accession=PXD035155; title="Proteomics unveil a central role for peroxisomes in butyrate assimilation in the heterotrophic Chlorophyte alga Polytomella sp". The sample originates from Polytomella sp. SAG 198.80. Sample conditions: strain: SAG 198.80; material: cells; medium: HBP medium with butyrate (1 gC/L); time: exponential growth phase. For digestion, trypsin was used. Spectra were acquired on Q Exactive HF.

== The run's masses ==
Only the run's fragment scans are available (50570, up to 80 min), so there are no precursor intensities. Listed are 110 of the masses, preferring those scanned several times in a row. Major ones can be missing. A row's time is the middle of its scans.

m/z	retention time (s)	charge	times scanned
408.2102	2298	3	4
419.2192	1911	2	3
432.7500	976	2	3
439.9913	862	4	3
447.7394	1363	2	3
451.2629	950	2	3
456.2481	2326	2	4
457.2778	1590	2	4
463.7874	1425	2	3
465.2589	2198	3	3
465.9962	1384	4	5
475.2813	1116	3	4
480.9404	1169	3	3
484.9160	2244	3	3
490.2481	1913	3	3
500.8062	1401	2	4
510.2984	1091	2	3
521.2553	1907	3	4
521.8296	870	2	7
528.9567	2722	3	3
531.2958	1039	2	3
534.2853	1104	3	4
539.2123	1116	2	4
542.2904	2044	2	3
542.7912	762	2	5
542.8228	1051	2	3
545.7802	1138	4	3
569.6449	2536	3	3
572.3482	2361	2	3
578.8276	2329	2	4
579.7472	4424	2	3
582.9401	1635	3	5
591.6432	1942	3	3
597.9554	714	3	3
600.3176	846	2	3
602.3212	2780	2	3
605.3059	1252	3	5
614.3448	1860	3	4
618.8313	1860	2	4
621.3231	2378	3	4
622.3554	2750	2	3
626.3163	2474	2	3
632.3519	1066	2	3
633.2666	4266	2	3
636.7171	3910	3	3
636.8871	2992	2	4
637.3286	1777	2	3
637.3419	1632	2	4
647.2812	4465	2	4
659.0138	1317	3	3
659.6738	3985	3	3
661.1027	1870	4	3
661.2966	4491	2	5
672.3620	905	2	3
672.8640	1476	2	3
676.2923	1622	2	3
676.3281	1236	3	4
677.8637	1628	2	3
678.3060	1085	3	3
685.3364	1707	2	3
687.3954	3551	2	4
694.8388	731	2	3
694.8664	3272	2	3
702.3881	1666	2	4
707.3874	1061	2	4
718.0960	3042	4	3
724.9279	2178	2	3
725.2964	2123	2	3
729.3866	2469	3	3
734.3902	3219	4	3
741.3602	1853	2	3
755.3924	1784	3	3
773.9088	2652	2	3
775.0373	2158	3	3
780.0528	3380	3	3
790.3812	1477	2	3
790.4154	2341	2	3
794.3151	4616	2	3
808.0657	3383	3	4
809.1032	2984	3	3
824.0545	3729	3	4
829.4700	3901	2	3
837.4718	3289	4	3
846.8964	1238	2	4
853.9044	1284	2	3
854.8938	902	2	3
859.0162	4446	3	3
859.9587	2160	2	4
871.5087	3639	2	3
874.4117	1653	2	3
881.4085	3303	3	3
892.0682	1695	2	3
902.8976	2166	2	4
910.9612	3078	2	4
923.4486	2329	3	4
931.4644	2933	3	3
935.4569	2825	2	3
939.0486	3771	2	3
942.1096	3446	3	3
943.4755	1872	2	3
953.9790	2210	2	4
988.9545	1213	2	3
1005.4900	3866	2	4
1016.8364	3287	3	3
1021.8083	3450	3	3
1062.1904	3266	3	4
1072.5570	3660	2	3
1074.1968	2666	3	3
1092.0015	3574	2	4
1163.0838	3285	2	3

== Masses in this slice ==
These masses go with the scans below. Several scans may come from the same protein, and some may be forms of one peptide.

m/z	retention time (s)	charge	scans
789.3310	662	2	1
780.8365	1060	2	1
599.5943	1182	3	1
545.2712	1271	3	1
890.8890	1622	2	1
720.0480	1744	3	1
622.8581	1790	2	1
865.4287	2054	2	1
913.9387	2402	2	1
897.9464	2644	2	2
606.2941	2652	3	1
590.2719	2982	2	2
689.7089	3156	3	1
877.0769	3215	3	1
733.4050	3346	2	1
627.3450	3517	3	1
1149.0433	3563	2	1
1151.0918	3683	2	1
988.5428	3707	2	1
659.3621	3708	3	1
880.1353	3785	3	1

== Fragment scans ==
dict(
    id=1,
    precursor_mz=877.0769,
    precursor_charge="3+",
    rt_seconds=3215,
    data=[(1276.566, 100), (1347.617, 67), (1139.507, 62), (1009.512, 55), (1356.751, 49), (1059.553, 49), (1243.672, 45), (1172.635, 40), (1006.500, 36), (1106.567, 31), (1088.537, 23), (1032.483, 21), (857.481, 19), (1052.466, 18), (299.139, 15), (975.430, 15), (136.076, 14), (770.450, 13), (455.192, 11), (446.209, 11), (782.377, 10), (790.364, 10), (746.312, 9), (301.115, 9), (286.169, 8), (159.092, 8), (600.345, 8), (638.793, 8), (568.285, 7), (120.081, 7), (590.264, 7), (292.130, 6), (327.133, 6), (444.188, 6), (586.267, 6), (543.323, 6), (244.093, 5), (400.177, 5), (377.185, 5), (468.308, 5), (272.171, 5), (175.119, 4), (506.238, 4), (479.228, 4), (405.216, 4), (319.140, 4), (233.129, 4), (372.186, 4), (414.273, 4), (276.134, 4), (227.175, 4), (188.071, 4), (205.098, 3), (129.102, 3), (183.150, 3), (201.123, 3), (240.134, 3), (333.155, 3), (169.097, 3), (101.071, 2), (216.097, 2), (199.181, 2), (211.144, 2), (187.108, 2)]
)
Marked peaks: 101.071 imm(Q); 120.081 imm(F); 136.076 imm(Y); 175.119 y1; 299.139 a2; 327.133 b2; 405.216 internal YQL; 455.192 b3; 506.238 y4; 568.285 b4; 638.793 y10++; 782.377 y6; 1139.507 y9; 1276.566 y10; 1347.617 y11
Peptide call: YYQLLYQYFAHENNYLEMAR, probability 90%

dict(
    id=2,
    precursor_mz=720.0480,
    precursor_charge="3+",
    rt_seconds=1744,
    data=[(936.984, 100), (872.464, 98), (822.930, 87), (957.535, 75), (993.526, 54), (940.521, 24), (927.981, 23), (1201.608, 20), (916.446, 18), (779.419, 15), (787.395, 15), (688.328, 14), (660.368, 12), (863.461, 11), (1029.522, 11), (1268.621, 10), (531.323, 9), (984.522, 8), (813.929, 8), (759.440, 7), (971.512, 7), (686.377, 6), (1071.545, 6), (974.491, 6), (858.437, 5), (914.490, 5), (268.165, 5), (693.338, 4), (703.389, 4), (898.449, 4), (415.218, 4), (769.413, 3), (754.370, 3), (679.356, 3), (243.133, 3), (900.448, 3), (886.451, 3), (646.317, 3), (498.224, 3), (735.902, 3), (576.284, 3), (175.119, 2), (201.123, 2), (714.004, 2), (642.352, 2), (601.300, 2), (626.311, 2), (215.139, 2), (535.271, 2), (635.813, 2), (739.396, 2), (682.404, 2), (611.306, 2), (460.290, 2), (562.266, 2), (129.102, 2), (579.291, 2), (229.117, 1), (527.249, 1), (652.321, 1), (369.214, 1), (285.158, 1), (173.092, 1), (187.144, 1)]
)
Marked peaks: 173.092 b2; 175.119 y1; 187.144 internal TL-CO; 201.123 internal SI; 215.139 internal TL; 229.117 internal EV; 243.133 internal LE; 268.165 b3-H2O; 415.218 b4; 460.290 y4; 531.323 y5; 601.300 b11++; 642.352 y6-H2O; 660.368 y6; 679.356 y12++; 735.902 y13++; 759.440 y7; 779.419 y14++; 813.929 y15-H2O++; 822.930 y15++; 863.461 y16-H2O++; 872.464 y16++; 927.981 y17-H2O++; 936.984 y17++; 957.535 b9; 984.522 y18-H2O++; 993.526 y18++; 1201.608 b11
Peptide call: ATLEVSSIREDPTVEAATLR, probability 99%

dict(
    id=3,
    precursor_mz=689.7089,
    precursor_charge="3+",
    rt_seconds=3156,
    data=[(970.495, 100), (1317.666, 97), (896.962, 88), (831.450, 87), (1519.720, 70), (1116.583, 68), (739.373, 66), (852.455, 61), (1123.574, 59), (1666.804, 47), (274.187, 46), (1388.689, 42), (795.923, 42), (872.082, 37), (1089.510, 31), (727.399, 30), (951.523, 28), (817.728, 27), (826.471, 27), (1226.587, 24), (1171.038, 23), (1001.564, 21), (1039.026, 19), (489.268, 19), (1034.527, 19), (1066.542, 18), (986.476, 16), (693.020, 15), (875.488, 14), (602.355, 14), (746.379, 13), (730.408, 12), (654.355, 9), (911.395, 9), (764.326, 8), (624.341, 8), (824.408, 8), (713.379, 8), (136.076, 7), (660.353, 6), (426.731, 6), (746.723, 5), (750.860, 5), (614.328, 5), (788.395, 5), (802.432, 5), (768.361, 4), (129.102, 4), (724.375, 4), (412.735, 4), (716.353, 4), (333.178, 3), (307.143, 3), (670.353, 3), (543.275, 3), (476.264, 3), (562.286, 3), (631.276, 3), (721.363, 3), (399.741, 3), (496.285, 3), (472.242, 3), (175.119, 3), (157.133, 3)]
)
Marked peaks: 129.102 y1-H2O; 333.178 y3; 426.731 b7++; 472.242 y5-NH3; 476.264 b8++; 489.268 y5; 496.285 b4; 562.286 b10++; 602.355 y6; 624.341 b5; 660.353 b12-H2O++; 713.379 y7-NH3; 721.363 b6-H2O; 724.375 b13-H2O++; 730.408 y7; 739.373 b6; 831.450 y8; 852.455 b7; 951.523 b8; 1001.564 y10; 1066.542 b9; 1116.583 y11; 1123.574 b10
Peptide call: ERPIQDLVDGLTQLGVDAK, probability 99%

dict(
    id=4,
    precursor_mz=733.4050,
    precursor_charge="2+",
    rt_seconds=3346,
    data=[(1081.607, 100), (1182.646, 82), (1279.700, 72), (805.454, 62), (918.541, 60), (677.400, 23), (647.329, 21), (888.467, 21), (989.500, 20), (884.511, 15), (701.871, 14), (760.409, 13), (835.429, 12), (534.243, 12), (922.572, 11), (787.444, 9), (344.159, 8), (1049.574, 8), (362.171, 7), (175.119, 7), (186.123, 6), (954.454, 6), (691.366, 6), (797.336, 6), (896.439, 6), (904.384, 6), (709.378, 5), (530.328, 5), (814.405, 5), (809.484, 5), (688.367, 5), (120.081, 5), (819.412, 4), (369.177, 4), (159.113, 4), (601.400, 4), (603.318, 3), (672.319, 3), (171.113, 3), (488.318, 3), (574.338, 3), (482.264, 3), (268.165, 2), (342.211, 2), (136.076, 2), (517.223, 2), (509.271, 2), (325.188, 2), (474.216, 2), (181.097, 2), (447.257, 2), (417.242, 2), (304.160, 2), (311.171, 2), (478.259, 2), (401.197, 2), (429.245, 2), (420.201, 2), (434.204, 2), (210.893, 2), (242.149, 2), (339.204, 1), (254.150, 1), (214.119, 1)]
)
Marked peaks: 120.081 imm(F); 136.076 imm(Y); 159.113 a2; 175.119 y1; 242.149 internal IQ; 304.160 y2; 344.159 internal PTY-H2O; 362.171 internal PTY; 417.242 y3; 530.328 y4; 677.400 y5; 787.444 y6-H2O; 805.454 y6; 918.541 y7; 1049.574 b9; 1081.607 y8; 1182.646 y9; 1279.700 y10
Peptide call: SVPTYIQFILER, probability 99%

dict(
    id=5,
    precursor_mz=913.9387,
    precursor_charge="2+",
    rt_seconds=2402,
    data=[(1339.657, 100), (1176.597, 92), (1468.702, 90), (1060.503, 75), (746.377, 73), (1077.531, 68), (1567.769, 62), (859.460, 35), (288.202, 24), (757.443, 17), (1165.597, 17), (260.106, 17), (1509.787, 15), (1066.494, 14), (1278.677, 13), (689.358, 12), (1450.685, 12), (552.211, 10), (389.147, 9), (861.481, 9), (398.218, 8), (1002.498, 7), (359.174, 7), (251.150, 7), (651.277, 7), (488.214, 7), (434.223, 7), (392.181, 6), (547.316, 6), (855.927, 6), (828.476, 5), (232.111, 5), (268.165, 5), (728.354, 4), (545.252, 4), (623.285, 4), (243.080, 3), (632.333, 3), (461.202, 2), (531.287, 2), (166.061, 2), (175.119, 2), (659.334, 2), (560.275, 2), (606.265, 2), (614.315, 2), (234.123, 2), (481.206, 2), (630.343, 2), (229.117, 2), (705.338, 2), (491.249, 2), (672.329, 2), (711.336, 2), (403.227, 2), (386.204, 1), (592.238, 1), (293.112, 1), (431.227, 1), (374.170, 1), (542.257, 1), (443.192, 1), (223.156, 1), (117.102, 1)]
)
Marked peaks: 175.119 y1; 229.117 internal VE; 232.111 a2; 260.106 b2; 288.202 y2; 293.112 internal EY; 359.174 b3; 374.170 internal VEY-H2O; 386.204 y3-NH3; 389.147 internal C(cam)VE; 392.181 internal VEY; 403.227 y3; 431.227 internal VW(diox)I; 481.206 internal YVW(diox); 488.214 b4; 491.249 internal VEYV; 531.287 y5; 552.211 internal C(cam)VEY; 623.285 a5; 632.333 y6; 651.277 b5; 672.329 y7-NH3; 689.358 y7; 746.377 y8; 859.460 y9; 1060.503 y10-NH3; 1077.531 y10; 1176.597 y11; 1339.657 y12; 1450.685 y13-H2O; 1468.702 y13; 1567.769 y14
Peptide call: VC(cam)VEYVW(diox)IGGTGADLR, probability 90%

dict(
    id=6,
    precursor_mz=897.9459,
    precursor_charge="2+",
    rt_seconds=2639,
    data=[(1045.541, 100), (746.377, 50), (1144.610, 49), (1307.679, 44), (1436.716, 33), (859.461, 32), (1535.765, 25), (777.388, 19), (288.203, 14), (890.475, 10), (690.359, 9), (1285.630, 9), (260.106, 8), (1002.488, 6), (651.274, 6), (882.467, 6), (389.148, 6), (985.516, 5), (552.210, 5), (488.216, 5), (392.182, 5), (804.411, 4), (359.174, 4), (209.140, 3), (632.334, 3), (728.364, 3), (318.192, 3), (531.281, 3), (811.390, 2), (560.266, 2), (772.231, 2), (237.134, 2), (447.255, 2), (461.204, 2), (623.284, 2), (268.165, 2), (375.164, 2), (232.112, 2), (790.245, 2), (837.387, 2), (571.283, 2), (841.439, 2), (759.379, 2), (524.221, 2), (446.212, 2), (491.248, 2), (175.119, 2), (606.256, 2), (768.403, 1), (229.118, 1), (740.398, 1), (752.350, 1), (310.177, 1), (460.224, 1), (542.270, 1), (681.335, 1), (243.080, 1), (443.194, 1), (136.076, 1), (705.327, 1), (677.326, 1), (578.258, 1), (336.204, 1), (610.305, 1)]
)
Compared with scan 5, this peptide measures about 31.99 Da lighter. Recurring here: that scan's b4, b5, y1, y2, y5, y6, y8 and y9. Moved by the same mass: scan 5's y10 to 1045.541, y11 to 1144.610, y12 to 1307.679, y13 to 1436.716.
Marked peaks: 136.076 imm(Y); 175.119 y1; 229.118 internal VE; 232.112 a2; 260.106 b2; 288.203 y2; 359.174 b3; 389.148 internal C(cam)VE; 392.182 internal VEY; 460.224 a4; 488.216 b4; 491.248 internal VEYV; 531.281 y5; 552.210 internal C(cam)VEY; 578.258 internal EYVW; 623.284 a5; 632.334 y6; 651.274 b5; 728.364 y8-H2O; 746.377 y8; 768.403 y14++; 859.461 y9; 1045.541 y10; 1144.610 y11; 1307.679 y12; 1436.716 y13
Peptide call: VC(cam)VEYVWIGGTGADLR, probability 99%

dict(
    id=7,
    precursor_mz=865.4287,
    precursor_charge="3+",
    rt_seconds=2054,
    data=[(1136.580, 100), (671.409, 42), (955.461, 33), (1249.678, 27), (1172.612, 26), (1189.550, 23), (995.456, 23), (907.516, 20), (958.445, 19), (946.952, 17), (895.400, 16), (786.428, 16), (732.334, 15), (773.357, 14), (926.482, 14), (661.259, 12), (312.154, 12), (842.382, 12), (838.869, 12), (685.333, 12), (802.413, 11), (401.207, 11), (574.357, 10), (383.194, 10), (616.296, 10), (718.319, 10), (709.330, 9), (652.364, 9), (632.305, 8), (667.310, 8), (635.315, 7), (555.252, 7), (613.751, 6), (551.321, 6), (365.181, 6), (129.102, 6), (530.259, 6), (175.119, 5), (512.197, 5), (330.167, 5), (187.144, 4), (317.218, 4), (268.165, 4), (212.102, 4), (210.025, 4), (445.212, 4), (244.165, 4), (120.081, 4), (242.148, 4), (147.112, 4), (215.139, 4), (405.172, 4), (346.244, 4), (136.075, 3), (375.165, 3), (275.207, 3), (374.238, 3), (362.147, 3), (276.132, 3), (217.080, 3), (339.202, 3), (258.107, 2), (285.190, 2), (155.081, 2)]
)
Marked peaks: 120.081 imm(F); 129.102 y1-H2O; 136.075 imm(Y); 147.112 y1; 217.080 b2; 275.207 y2; 312.154 b3-H2O; 330.167 b3; 346.244 y3; 375.165 internal PNY; 574.357 y5; 661.259 internal PNYNGD; 907.516 y8; 946.952 y18-NH3++; 955.461 y18++; 1136.580 y11; 1249.678 y12
Peptide call: ESLLQNPNYNGDIGGDSFVEVAKK, probability 90%

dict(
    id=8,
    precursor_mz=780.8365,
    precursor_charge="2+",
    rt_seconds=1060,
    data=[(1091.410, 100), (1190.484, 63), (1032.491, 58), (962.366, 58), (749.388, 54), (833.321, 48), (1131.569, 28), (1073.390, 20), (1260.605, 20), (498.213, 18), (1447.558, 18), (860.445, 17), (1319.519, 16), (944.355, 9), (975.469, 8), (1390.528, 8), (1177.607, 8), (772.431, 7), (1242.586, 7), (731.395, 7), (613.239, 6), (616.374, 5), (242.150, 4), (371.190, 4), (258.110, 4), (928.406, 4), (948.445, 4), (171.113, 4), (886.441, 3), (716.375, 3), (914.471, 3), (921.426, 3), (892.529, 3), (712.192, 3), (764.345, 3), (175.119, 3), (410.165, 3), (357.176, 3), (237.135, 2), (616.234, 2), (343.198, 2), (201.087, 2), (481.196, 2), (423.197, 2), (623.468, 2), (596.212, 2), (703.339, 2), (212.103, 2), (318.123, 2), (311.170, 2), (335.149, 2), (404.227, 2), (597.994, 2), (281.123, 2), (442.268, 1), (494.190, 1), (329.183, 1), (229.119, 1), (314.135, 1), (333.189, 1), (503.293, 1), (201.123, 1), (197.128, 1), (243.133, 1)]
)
Marked peaks: 171.113 b2; 175.119 y1; 201.087 internal AE; 201.123 internal EV-CO; 229.119 internal EV; 242.150 b3; 258.110 internal GAE; 318.123 y2-NH3; 335.149 y2; 343.198 a4; 357.176 internal GAEV; 371.190 b4; 498.213 y3; 596.212 y4-NH3; 613.239 y4; 833.321 y6; 944.355 y7-H2O; 962.366 y7; 1073.390 y8-H2O; 1091.410 y8; 1190.484 y9; 1319.519 y10
Peptide call: LGAEVEEGYDYC(cam)R, probability 99%

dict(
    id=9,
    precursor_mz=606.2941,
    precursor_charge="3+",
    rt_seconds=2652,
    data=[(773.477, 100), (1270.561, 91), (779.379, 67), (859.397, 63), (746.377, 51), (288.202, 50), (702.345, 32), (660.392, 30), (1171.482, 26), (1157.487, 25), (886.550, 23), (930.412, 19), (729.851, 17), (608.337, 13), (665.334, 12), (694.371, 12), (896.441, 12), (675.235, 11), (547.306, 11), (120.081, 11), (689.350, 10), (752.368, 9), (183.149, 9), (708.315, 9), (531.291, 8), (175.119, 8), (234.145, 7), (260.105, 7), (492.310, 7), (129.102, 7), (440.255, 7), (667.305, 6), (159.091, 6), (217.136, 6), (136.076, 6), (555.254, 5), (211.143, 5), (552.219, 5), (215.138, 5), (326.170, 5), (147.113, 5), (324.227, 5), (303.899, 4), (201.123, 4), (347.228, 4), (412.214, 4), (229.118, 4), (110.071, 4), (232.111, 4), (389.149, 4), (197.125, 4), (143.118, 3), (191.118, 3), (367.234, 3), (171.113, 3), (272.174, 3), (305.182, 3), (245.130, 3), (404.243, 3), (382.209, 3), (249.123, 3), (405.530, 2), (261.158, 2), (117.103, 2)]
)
Compared with scan 6, the neutral mass is about 21.98 Da heavier. The peaks in common include scan 6's b2, y1, y2, y5 and y8. Moved by the same mass, divided by the ion's charge: that scan's y14++ to 779.379.
Marked peaks: 136.076 imm(Y); 159.091 imm(W); 175.119 y1; 232.111 a2; 260.105 b2; 288.202 y2; 531.291 y5; 689.350 y7; 729.851 y13++; 746.377 y8; 779.379 y14++; 859.397 y15++
Peptide call: VC(cam)VEYVWIGGTGADLR and a sodium ion in place of a proton (+21.982 Da), position not fixed by the fragments, probability 90%

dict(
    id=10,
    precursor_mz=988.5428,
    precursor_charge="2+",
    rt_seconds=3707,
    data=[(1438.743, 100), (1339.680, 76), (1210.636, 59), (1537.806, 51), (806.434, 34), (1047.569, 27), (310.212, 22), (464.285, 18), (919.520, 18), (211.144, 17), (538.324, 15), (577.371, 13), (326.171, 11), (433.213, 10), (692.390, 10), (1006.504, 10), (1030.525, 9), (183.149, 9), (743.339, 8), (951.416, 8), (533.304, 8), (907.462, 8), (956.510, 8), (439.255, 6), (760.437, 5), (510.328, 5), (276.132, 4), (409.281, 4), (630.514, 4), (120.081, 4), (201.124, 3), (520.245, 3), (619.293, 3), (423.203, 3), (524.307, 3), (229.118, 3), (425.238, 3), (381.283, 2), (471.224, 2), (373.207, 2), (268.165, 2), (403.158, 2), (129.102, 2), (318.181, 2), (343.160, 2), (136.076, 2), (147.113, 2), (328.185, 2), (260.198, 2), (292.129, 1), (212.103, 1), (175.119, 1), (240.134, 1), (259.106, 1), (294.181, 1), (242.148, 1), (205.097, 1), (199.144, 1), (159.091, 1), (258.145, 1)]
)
Marked peaks: 120.081 imm(F); 129.102 y1-H2O; 136.076 imm(Y); 147.113 y1; 183.149 internal IP-CO; 199.144 internal VV; 201.124 a2; 205.097 internal GF; 211.144 internal IP; 229.118 b2; 242.148 internal QI; 260.198 y2; 292.129 internal YQ; 310.212 internal PIV; 318.181 internal IGF; 326.171 b3; 328.185 internal VVE; 343.160 internal IND; 409.281 internal PIVV; 439.255 b4; 464.285 y4; 510.328 a5; 538.324 b5; 577.371 y5; 692.390 y6; 806.434 y7; 919.520 y8; 1047.569 y9; 1210.636 y10; 1339.680 y11; 1438.743 y12; 1537.806 y13
Peptide call: DIPIVVEYQINDIGFLK, probability 99%

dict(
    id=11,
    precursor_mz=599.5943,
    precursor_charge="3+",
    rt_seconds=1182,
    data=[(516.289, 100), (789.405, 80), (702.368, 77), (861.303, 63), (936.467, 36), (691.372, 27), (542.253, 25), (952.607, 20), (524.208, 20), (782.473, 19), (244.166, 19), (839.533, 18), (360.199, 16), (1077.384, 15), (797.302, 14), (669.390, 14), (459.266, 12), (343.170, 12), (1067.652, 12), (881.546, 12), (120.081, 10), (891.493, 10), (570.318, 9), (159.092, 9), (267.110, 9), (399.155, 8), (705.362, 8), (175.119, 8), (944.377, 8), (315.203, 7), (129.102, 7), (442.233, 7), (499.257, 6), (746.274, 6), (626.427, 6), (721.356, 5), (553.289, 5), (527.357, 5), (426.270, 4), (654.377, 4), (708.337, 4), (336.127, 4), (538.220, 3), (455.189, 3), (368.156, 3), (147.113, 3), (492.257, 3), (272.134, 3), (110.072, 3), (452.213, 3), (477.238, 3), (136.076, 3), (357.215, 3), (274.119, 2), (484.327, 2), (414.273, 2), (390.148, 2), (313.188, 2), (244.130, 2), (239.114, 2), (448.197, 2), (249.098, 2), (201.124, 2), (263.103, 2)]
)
Marked peaks: 110.072 imm(H); 120.081 imm(F); 159.092 imm(W); 175.119 y1; 239.114 a2; 249.098 b2-H2O; 263.103 internal DF; 267.110 b2; 272.134 y2-NH3; 274.119 internal SW; 336.127 b6-H2O++; 343.170 y3-NH3; 360.199 y3; 368.156 b3; 455.189 b4; 459.266 y4; 499.257 y5-NH3; 516.289 y5; 524.208 b5-H2O; 702.368 y6; 746.274 b7; 789.405 y7; 797.302 b8-CH4SO; 861.303 b8; 936.467 y8; 944.377 b9-CH4SO; 1077.384 b10-H2O
Peptide call: HETSSM(ox)GDFSWGVANR, probability 99%
Probably mixed in: KDINVVLVAPK, 2+, precursor 598.37. Ions: 147.113 y1; 244.130 b2; 244.166 y2; 315.203 y3; 357.215 b3; 414.273 y4; 527.357 y5; 626.427 y6; 669.390 b6; 782.473 b7; 839.533 y8; 881.546 b8; 1067.652 y10

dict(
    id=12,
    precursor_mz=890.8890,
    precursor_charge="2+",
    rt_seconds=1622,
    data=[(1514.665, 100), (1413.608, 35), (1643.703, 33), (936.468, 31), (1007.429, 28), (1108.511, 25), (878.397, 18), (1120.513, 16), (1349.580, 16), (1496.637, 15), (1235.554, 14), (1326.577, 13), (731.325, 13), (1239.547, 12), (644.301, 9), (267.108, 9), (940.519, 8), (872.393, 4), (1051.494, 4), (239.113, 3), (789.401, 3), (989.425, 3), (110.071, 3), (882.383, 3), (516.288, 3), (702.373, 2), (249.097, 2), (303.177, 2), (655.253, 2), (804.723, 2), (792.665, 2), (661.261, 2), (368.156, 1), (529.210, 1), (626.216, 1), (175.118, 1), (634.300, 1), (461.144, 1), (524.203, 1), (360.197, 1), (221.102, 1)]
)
Relative to scan 11, this peptide measures about 16.00 Da lighter. Shared peaks include scan 11's b2, b3, y1, y3, y5, y6, y7 and y8.
Marked peaks: 110.071 imm(H); 175.118 y1; 239.113 a2; 249.097 b2-H2O; 267.108 b2; 360.197 y3; 368.156 b3; 516.288 y5; 524.203 b5-H2O; 655.253 b6-H2O; 702.373 y6; 789.401 y7; 882.383 parent-NH3++; 936.468 y8; 1051.494 y9; 1108.511 y10; 1239.547 y11; 1326.577 y12; 1413.608 y13; 1496.637 y14-H2O; 1514.665 y14; 1643.703 y15
Peptide call: HETSSMGDFSWGVANR, probability 99%

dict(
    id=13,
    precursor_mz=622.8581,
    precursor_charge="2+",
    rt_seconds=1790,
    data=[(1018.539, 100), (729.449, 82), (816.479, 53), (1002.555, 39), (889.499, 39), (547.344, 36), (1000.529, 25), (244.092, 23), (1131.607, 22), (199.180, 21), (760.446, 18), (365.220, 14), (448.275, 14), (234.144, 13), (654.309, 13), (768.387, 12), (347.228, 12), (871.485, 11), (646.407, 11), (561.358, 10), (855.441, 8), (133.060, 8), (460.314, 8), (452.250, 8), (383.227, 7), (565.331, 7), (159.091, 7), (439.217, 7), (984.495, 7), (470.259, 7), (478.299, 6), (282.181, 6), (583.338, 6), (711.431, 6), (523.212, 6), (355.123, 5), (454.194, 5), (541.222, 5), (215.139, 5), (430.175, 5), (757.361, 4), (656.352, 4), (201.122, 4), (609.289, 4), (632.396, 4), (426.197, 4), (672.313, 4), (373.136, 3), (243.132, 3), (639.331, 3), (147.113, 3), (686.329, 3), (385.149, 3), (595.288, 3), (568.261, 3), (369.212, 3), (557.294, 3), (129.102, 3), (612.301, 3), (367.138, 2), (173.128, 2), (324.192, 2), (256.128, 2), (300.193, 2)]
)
Marked peaks: 129.102 y1-H2O; 147.113 y1; 173.128 internal SL-CO; 199.180 a2; 201.122 internal SL; 215.139 internal LE-CO; 234.144 y2; 243.132 internal LE; 244.092 internal EN; 282.181 internal VSL-H2O; 300.193 internal VSL; 347.228 y3; 355.123 internal EEN-H2O; 373.136 internal EEN; 460.314 y4; 547.344 y5; 646.407 y6; 760.446 y7; 768.387 b7-NH3; 871.485 y8-H2O; 889.499 y8; 1000.529 y9-H2O; 1018.539 y9; 1131.607 y10
Peptide call: LLEENVSLLSK, probability 99%

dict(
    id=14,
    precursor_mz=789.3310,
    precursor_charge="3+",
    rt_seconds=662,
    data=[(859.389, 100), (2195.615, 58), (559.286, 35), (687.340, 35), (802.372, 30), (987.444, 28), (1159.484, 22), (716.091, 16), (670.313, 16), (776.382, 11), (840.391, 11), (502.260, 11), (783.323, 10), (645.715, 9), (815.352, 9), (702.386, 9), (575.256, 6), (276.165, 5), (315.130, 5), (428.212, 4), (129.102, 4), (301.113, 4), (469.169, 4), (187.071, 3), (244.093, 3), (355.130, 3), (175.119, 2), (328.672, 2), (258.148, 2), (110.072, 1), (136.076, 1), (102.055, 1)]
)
Marked peaks: 102.055 imm(E); 175.119 y1; 187.071 internal GE; 244.093 internal EN; 276.165 y2; 301.113 internal GDQ; 315.130 b3; 428.212 b4; 502.260 y4; 559.286 y5; 575.256 b5; 670.313 y6-NH3; 687.340 y6; 783.323 parent-H2O+++; 802.372 y7; 859.389 y8; 987.444 y9; 1159.484 y11
Peptide call: AENLM(ox)M(ox)QGGGGEGDQGDQGPETR, probability 90%

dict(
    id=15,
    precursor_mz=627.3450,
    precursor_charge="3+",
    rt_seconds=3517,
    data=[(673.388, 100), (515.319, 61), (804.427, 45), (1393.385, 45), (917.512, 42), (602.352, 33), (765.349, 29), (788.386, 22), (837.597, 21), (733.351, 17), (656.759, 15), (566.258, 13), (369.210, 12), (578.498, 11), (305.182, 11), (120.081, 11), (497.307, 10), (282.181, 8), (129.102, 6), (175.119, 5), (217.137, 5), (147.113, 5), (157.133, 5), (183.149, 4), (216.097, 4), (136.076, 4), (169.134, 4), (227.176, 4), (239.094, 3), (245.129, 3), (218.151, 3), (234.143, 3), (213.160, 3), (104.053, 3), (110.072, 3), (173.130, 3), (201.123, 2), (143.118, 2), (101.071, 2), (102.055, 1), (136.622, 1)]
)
Marked peaks: 101.071 imm(Q); 104.053 imm(M); 129.102 y1-H2O; 136.076 imm(Y); 147.113 y1; 201.123 y4-NH3++; 216.097 internal SQ; 227.176 internal LL; 234.143 y2; 282.181 internal PLA; 305.182 y3; 369.210 internal ASPL; 497.307 y5-H2O; 515.319 y5; 602.352 y6; 673.388 y7; 804.427 y8; 917.512 y9
Peptide call: VSSQYLTALLMASPLASK, probability 90%

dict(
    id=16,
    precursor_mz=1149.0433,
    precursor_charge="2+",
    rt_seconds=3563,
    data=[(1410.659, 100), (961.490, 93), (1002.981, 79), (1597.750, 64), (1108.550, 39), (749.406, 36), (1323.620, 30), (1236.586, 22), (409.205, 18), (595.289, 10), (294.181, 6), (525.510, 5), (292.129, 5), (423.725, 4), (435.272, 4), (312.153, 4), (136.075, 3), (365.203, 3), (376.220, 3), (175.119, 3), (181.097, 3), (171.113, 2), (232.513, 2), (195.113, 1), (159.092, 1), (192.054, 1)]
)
Marked peaks: 136.075 imm(Y); 159.092 imm(W); 175.119 y1; 195.113 internal PP; 292.129 b2; 294.181 internal PPV; 312.153 internal PVD; 409.205 internal PPVD; 435.272 y3; 595.289 internal PPVDW; 749.406 y5; 961.490 y7; 1002.981 y16++; 1108.550 y8; 1410.659 y11
Peptide call: YQPPVDWSSQFPDQWIFR picked at isotope +1, probability 90%

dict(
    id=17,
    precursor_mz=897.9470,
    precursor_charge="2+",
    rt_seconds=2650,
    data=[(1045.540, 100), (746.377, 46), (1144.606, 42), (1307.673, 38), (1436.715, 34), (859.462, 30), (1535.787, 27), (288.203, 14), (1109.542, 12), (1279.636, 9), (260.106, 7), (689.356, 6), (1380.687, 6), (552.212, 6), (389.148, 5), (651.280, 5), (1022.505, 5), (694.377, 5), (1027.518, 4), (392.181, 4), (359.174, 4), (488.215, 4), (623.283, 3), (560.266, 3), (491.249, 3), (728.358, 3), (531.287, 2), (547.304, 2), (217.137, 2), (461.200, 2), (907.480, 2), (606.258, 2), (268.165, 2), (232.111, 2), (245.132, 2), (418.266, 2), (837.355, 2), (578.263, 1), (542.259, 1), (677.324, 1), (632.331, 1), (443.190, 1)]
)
The same precursor as scan 6 and at about the same time. Shared peaks include scan 6's y5, y6, y8, y9, y10, y11, y12 and y13.
Marked peaks: 232.111 a2; 260.106 b2; 288.203 y2; 359.174 b3; 389.148 internal C(cam)VE; 392.181 internal VEY; 488.215 b4; 491.249 internal VEYV; 531.287 y5; 552.212 internal C(cam)VEY; 578.263 internal EYVW; 623.283 a5; 632.331 y6; 651.280 b5; 689.356 y7; 746.377 y8; 859.462 y9; 1045.540 y10; 1144.606 y11; 1307.673 y12; 1436.715 y13; 1535.787 y14
Peptide call: VC(cam)VEYVWIGGTGADLR, probability 99%

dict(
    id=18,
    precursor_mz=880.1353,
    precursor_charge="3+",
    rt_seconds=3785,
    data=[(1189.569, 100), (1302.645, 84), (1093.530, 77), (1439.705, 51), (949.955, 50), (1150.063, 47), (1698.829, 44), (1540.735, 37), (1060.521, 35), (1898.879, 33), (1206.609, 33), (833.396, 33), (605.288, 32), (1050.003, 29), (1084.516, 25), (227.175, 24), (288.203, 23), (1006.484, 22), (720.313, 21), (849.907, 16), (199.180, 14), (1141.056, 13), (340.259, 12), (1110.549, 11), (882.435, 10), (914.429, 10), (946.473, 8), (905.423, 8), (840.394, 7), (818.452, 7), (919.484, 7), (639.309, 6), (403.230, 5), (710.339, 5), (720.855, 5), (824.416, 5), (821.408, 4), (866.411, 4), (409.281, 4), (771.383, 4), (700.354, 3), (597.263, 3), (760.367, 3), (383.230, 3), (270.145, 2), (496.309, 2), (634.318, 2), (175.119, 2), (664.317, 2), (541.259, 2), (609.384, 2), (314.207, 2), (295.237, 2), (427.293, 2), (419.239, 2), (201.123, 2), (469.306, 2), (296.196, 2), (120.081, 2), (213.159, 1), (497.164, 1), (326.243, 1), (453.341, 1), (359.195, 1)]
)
Marked peaks: 175.119 y1; 199.180 a2; 201.123 internal LS; 227.175 b2; 288.203 y2; 296.196 internal LLS-H2O; 314.207 internal LLS; 340.259 b3; 403.230 y3; 453.341 b4; 605.288 y5; 720.313 y6; 821.408 y14++; 833.396 y7; 849.907 y15++; 905.423 y16-H2O++; 914.429 y16++; 946.473 y8; 949.955 y17++; 1006.484 y18++; 1050.003 y19++; 1060.521 y9; 1084.516 y20-H2O++; 1093.530 y20++; 1141.056 y21-H2O++; 1150.063 y21++; 1189.569 y10; 1206.609 y22++; 1302.645 y11; 1439.705 y12; 1540.735 y13; 1698.829 y15; 1898.879 y17
Peptide call: ILLLSSLAEGTTHIENILDSDDIR, probability 99%

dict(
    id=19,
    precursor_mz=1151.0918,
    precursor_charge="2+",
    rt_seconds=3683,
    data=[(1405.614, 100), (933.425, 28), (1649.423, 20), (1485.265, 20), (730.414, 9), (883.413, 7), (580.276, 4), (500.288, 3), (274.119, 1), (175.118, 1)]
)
Marked peaks: 175.118 y1; 274.119 internal SW; 500.288 b4; 933.425 y9; 1405.614 y13
Peptide call: LSWLLVLAPPYDTPEGTSADR, probability 60%

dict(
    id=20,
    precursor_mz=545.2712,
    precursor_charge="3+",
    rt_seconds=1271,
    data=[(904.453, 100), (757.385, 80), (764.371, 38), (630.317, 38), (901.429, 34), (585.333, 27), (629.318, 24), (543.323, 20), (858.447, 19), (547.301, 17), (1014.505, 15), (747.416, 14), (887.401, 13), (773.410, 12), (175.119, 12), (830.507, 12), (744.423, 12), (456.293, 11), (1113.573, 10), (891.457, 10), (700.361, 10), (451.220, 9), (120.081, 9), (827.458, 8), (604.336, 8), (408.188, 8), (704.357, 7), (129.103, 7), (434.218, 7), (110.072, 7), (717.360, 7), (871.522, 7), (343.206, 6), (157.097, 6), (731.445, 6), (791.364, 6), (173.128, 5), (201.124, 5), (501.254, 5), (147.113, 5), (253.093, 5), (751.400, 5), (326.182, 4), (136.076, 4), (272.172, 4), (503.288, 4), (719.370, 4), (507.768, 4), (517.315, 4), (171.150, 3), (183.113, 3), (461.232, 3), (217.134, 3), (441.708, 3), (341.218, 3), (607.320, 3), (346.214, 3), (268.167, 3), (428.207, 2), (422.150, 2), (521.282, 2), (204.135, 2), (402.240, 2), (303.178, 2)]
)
Marked peaks: 110.072 imm(H); 120.081 imm(F); 175.119 y1; 422.150 internal NC(cam)F; 451.220 y7++; 507.768 y8++; 517.315 y4; 604.336 y5; 764.371 y6; 901.429 y7; 1014.505 y8; 1113.573 y9
Peptide call: VNC(cam)FVLHC(cam)SLQTR, probability 99%

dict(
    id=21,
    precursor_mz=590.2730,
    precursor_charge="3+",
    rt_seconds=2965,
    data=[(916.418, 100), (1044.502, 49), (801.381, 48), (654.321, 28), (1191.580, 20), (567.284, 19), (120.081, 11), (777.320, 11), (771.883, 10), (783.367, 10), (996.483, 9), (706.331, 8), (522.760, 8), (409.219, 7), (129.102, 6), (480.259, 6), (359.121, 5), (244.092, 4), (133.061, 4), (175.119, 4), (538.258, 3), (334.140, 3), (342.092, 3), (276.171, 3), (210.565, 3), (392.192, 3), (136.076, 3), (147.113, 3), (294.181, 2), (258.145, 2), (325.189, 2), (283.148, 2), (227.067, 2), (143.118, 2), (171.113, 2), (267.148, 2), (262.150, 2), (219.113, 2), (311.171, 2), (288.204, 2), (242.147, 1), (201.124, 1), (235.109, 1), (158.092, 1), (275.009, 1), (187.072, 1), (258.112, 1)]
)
Marked peaks: none
Peptide call: unidentified

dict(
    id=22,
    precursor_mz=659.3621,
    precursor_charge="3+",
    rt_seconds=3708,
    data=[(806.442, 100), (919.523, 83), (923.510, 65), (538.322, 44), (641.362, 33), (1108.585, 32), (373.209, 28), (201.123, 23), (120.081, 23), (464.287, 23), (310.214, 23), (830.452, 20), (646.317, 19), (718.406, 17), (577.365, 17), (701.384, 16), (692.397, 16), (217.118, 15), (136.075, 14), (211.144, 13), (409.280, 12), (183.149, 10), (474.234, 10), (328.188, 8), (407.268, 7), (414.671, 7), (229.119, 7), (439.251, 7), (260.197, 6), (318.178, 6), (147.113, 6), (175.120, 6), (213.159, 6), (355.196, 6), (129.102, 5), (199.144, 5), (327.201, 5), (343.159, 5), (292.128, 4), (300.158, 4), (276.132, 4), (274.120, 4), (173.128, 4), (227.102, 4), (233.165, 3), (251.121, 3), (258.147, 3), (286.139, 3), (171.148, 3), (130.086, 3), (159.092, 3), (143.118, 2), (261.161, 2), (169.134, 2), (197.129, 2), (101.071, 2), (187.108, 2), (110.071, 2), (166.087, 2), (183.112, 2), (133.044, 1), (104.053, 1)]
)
Same neutral mass as scan 10, in a different charge state and at about the same time. The peaks in common include scan 10's b5, y1, y2, y4, y5, y6, y7 and y8.
Marked peaks: 101.071 imm(Q); 120.081 imm(F); 129.102 y1-H2O; 130.086 y1-NH3; 136.075 imm(Y); 147.113 y1; 171.148 internal VV-CO; 183.149 internal IP-CO; 199.144 internal VV; 201.123 a2; 211.144 internal IP; 213.159 internal IV; 229.119 b2; 233.165 internal FL-CO; 260.197 y2; 261.161 internal FL; 286.139 internal DIG; 292.128 internal YQ; 310.214 internal PIV; 318.178 internal IGF; 328.188 internal VVE; 343.159 internal IND; 407.268 y3; 409.280 internal PIVV; 439.251 b4; 464.287 y4; 538.322 b5; 577.365 y5; 692.397 y6; 701.384 internal PIVVEY; 806.442 y7; 919.523 y8
Peptide call: DIPIVVEYQINDIGFLK, probability 99%

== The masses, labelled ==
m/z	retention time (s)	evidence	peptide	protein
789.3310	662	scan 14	AENLM(ox)M(ox)QGGGGEGDQGDQGPETR	PCI domain-containing protein (A0A7S0UQS6)
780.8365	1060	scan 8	LGAEVEEGYDYC(cam)R	3-phosphoshikimate 1-carboxyvinyltransferase (A0A7S0YHR7)
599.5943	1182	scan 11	HETSSM(ox)GDFSWGVANR	Glutamine synthetase (A0A7S0YJ23)
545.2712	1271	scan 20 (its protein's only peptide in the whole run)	VNC(cam)FVLHC(cam)SLQTR	PI31 proteasome regulator N-terminal domain-containing protein (A0A7S0Y9I7) (rests on one peptide)
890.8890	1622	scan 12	HETSSMGDFSWGVANR	Glutamine synthetase (A0A7S0YJ23)
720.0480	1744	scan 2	ATLEVSSIREDPTVEAATLR	PCI domain-containing protein (A0A7S0UQS6)
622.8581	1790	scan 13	LLEENVSLLSK	PCI domain-containing protein (A0A7S0UQS6)
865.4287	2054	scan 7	ESLLQNPNYNGDIGGDSFVEVAKK	Uncharacterized protein (A0A7S0YEU9)
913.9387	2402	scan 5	VC(cam)VEYVW(diox)IGGTGADLR	Glutamine synthetase (A0A7S0YJ23)
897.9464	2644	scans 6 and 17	VC(cam)VEYVWIGGTGADLR	Glutamine synthetase (A0A7S0YJ23)
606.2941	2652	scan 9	VC(cam)VEYVWIGGTGADLR, carrying a sodium ion in place of a proton (+21.982 Da) at an undetermined site	Glutamine synthetase (A0A7S0YJ23)
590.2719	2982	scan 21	unlabelled	-
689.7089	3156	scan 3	ERPIQDLVDGLTQLGVDAK	3-phosphoshikimate 1-carboxyvinyltransferase (A0A7S0YHR7)
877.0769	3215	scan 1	YYQLLYQYFAHENNYLEMAR	PCI domain-containing protein (A0A7S0UQS6)
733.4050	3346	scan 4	SVPTYIQFILER	Uncharacterized protein (A0A7S0YEU9)
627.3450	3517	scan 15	VSSQYLTALLMASPLASK	3-phosphoshikimate 1-carboxyvinyltransferase (A0A7S0YHR7)
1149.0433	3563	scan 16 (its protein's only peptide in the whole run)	YQPPVDWSSQFPDQWIFR picked at isotope +1	PI31 proteasome regulator N-terminal domain-containing protein (A0A7S0Y9I7) (rests on one peptide)
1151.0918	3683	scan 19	LSWLLVLAPPYDTPEGTSADR (uncertain)	PCI domain-containing protein (A0A7S0UQS6), if the peptide is right
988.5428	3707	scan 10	DIPIVVEYQINDIGFLK	DNA sliding clamp PCNA (A0A6U0TM54)
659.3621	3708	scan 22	DIPIVVEYQINDIGFLK	DNA sliding clamp PCNA (A0A6U0TM54)
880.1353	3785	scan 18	ILLLSSLAEGTTHIENILDSDDIR	3-phosphoshikimate 1-carboxyvinyltransferase (A0A7S0YHR7)

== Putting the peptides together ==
- Scans 1, 2, 13 and 14: 4 peptides of PCI domain-containing protein (PPAR00522_LOCUS5619, A0A7S0UQS6, Polytomella parva). These scans cover residues 91-101, 258-277, 281-300 and 331-353 of its 509 residues. Scan 19 may belong here too.
- Scans 3, 8, 15 and 18: 4 peptides of 3-phosphoshikimate 1-carboxyvinyltransferase (PPAR00522_LOCUS12681, A0A7S0YHR7, Polytomella parva). These scans cover residues 79-102, 174-192, 220-237 and 416-428 of its 492 residues.
- Scans 4 and 7: 2 peptides of Uncharacterized protein (PPAR00522_LOCUS8810, A0A7S0YEU9, Polytomella parva). These scans cover residues 84-95 and 169-192 of its 236 residues.
- Scans 5, 6, 9, 11, 12 and 17: 2 peptides of Glutamine synthetase (PPAR00522_LOCUS9439, A0A7S0YJ23, Polytomella parva). These scans cover residues 39-54 and 325-340 of its 383 residues.
- Scans 16 and 20: 2 peptides of PI31 proteasome regulator N-terminal domain-containing protein (PPAR00522_LOCUS721, A0A7S0Y9I7, Polytomella parva). These scans cover residues 55-72 and 79-91 of its 209 residues.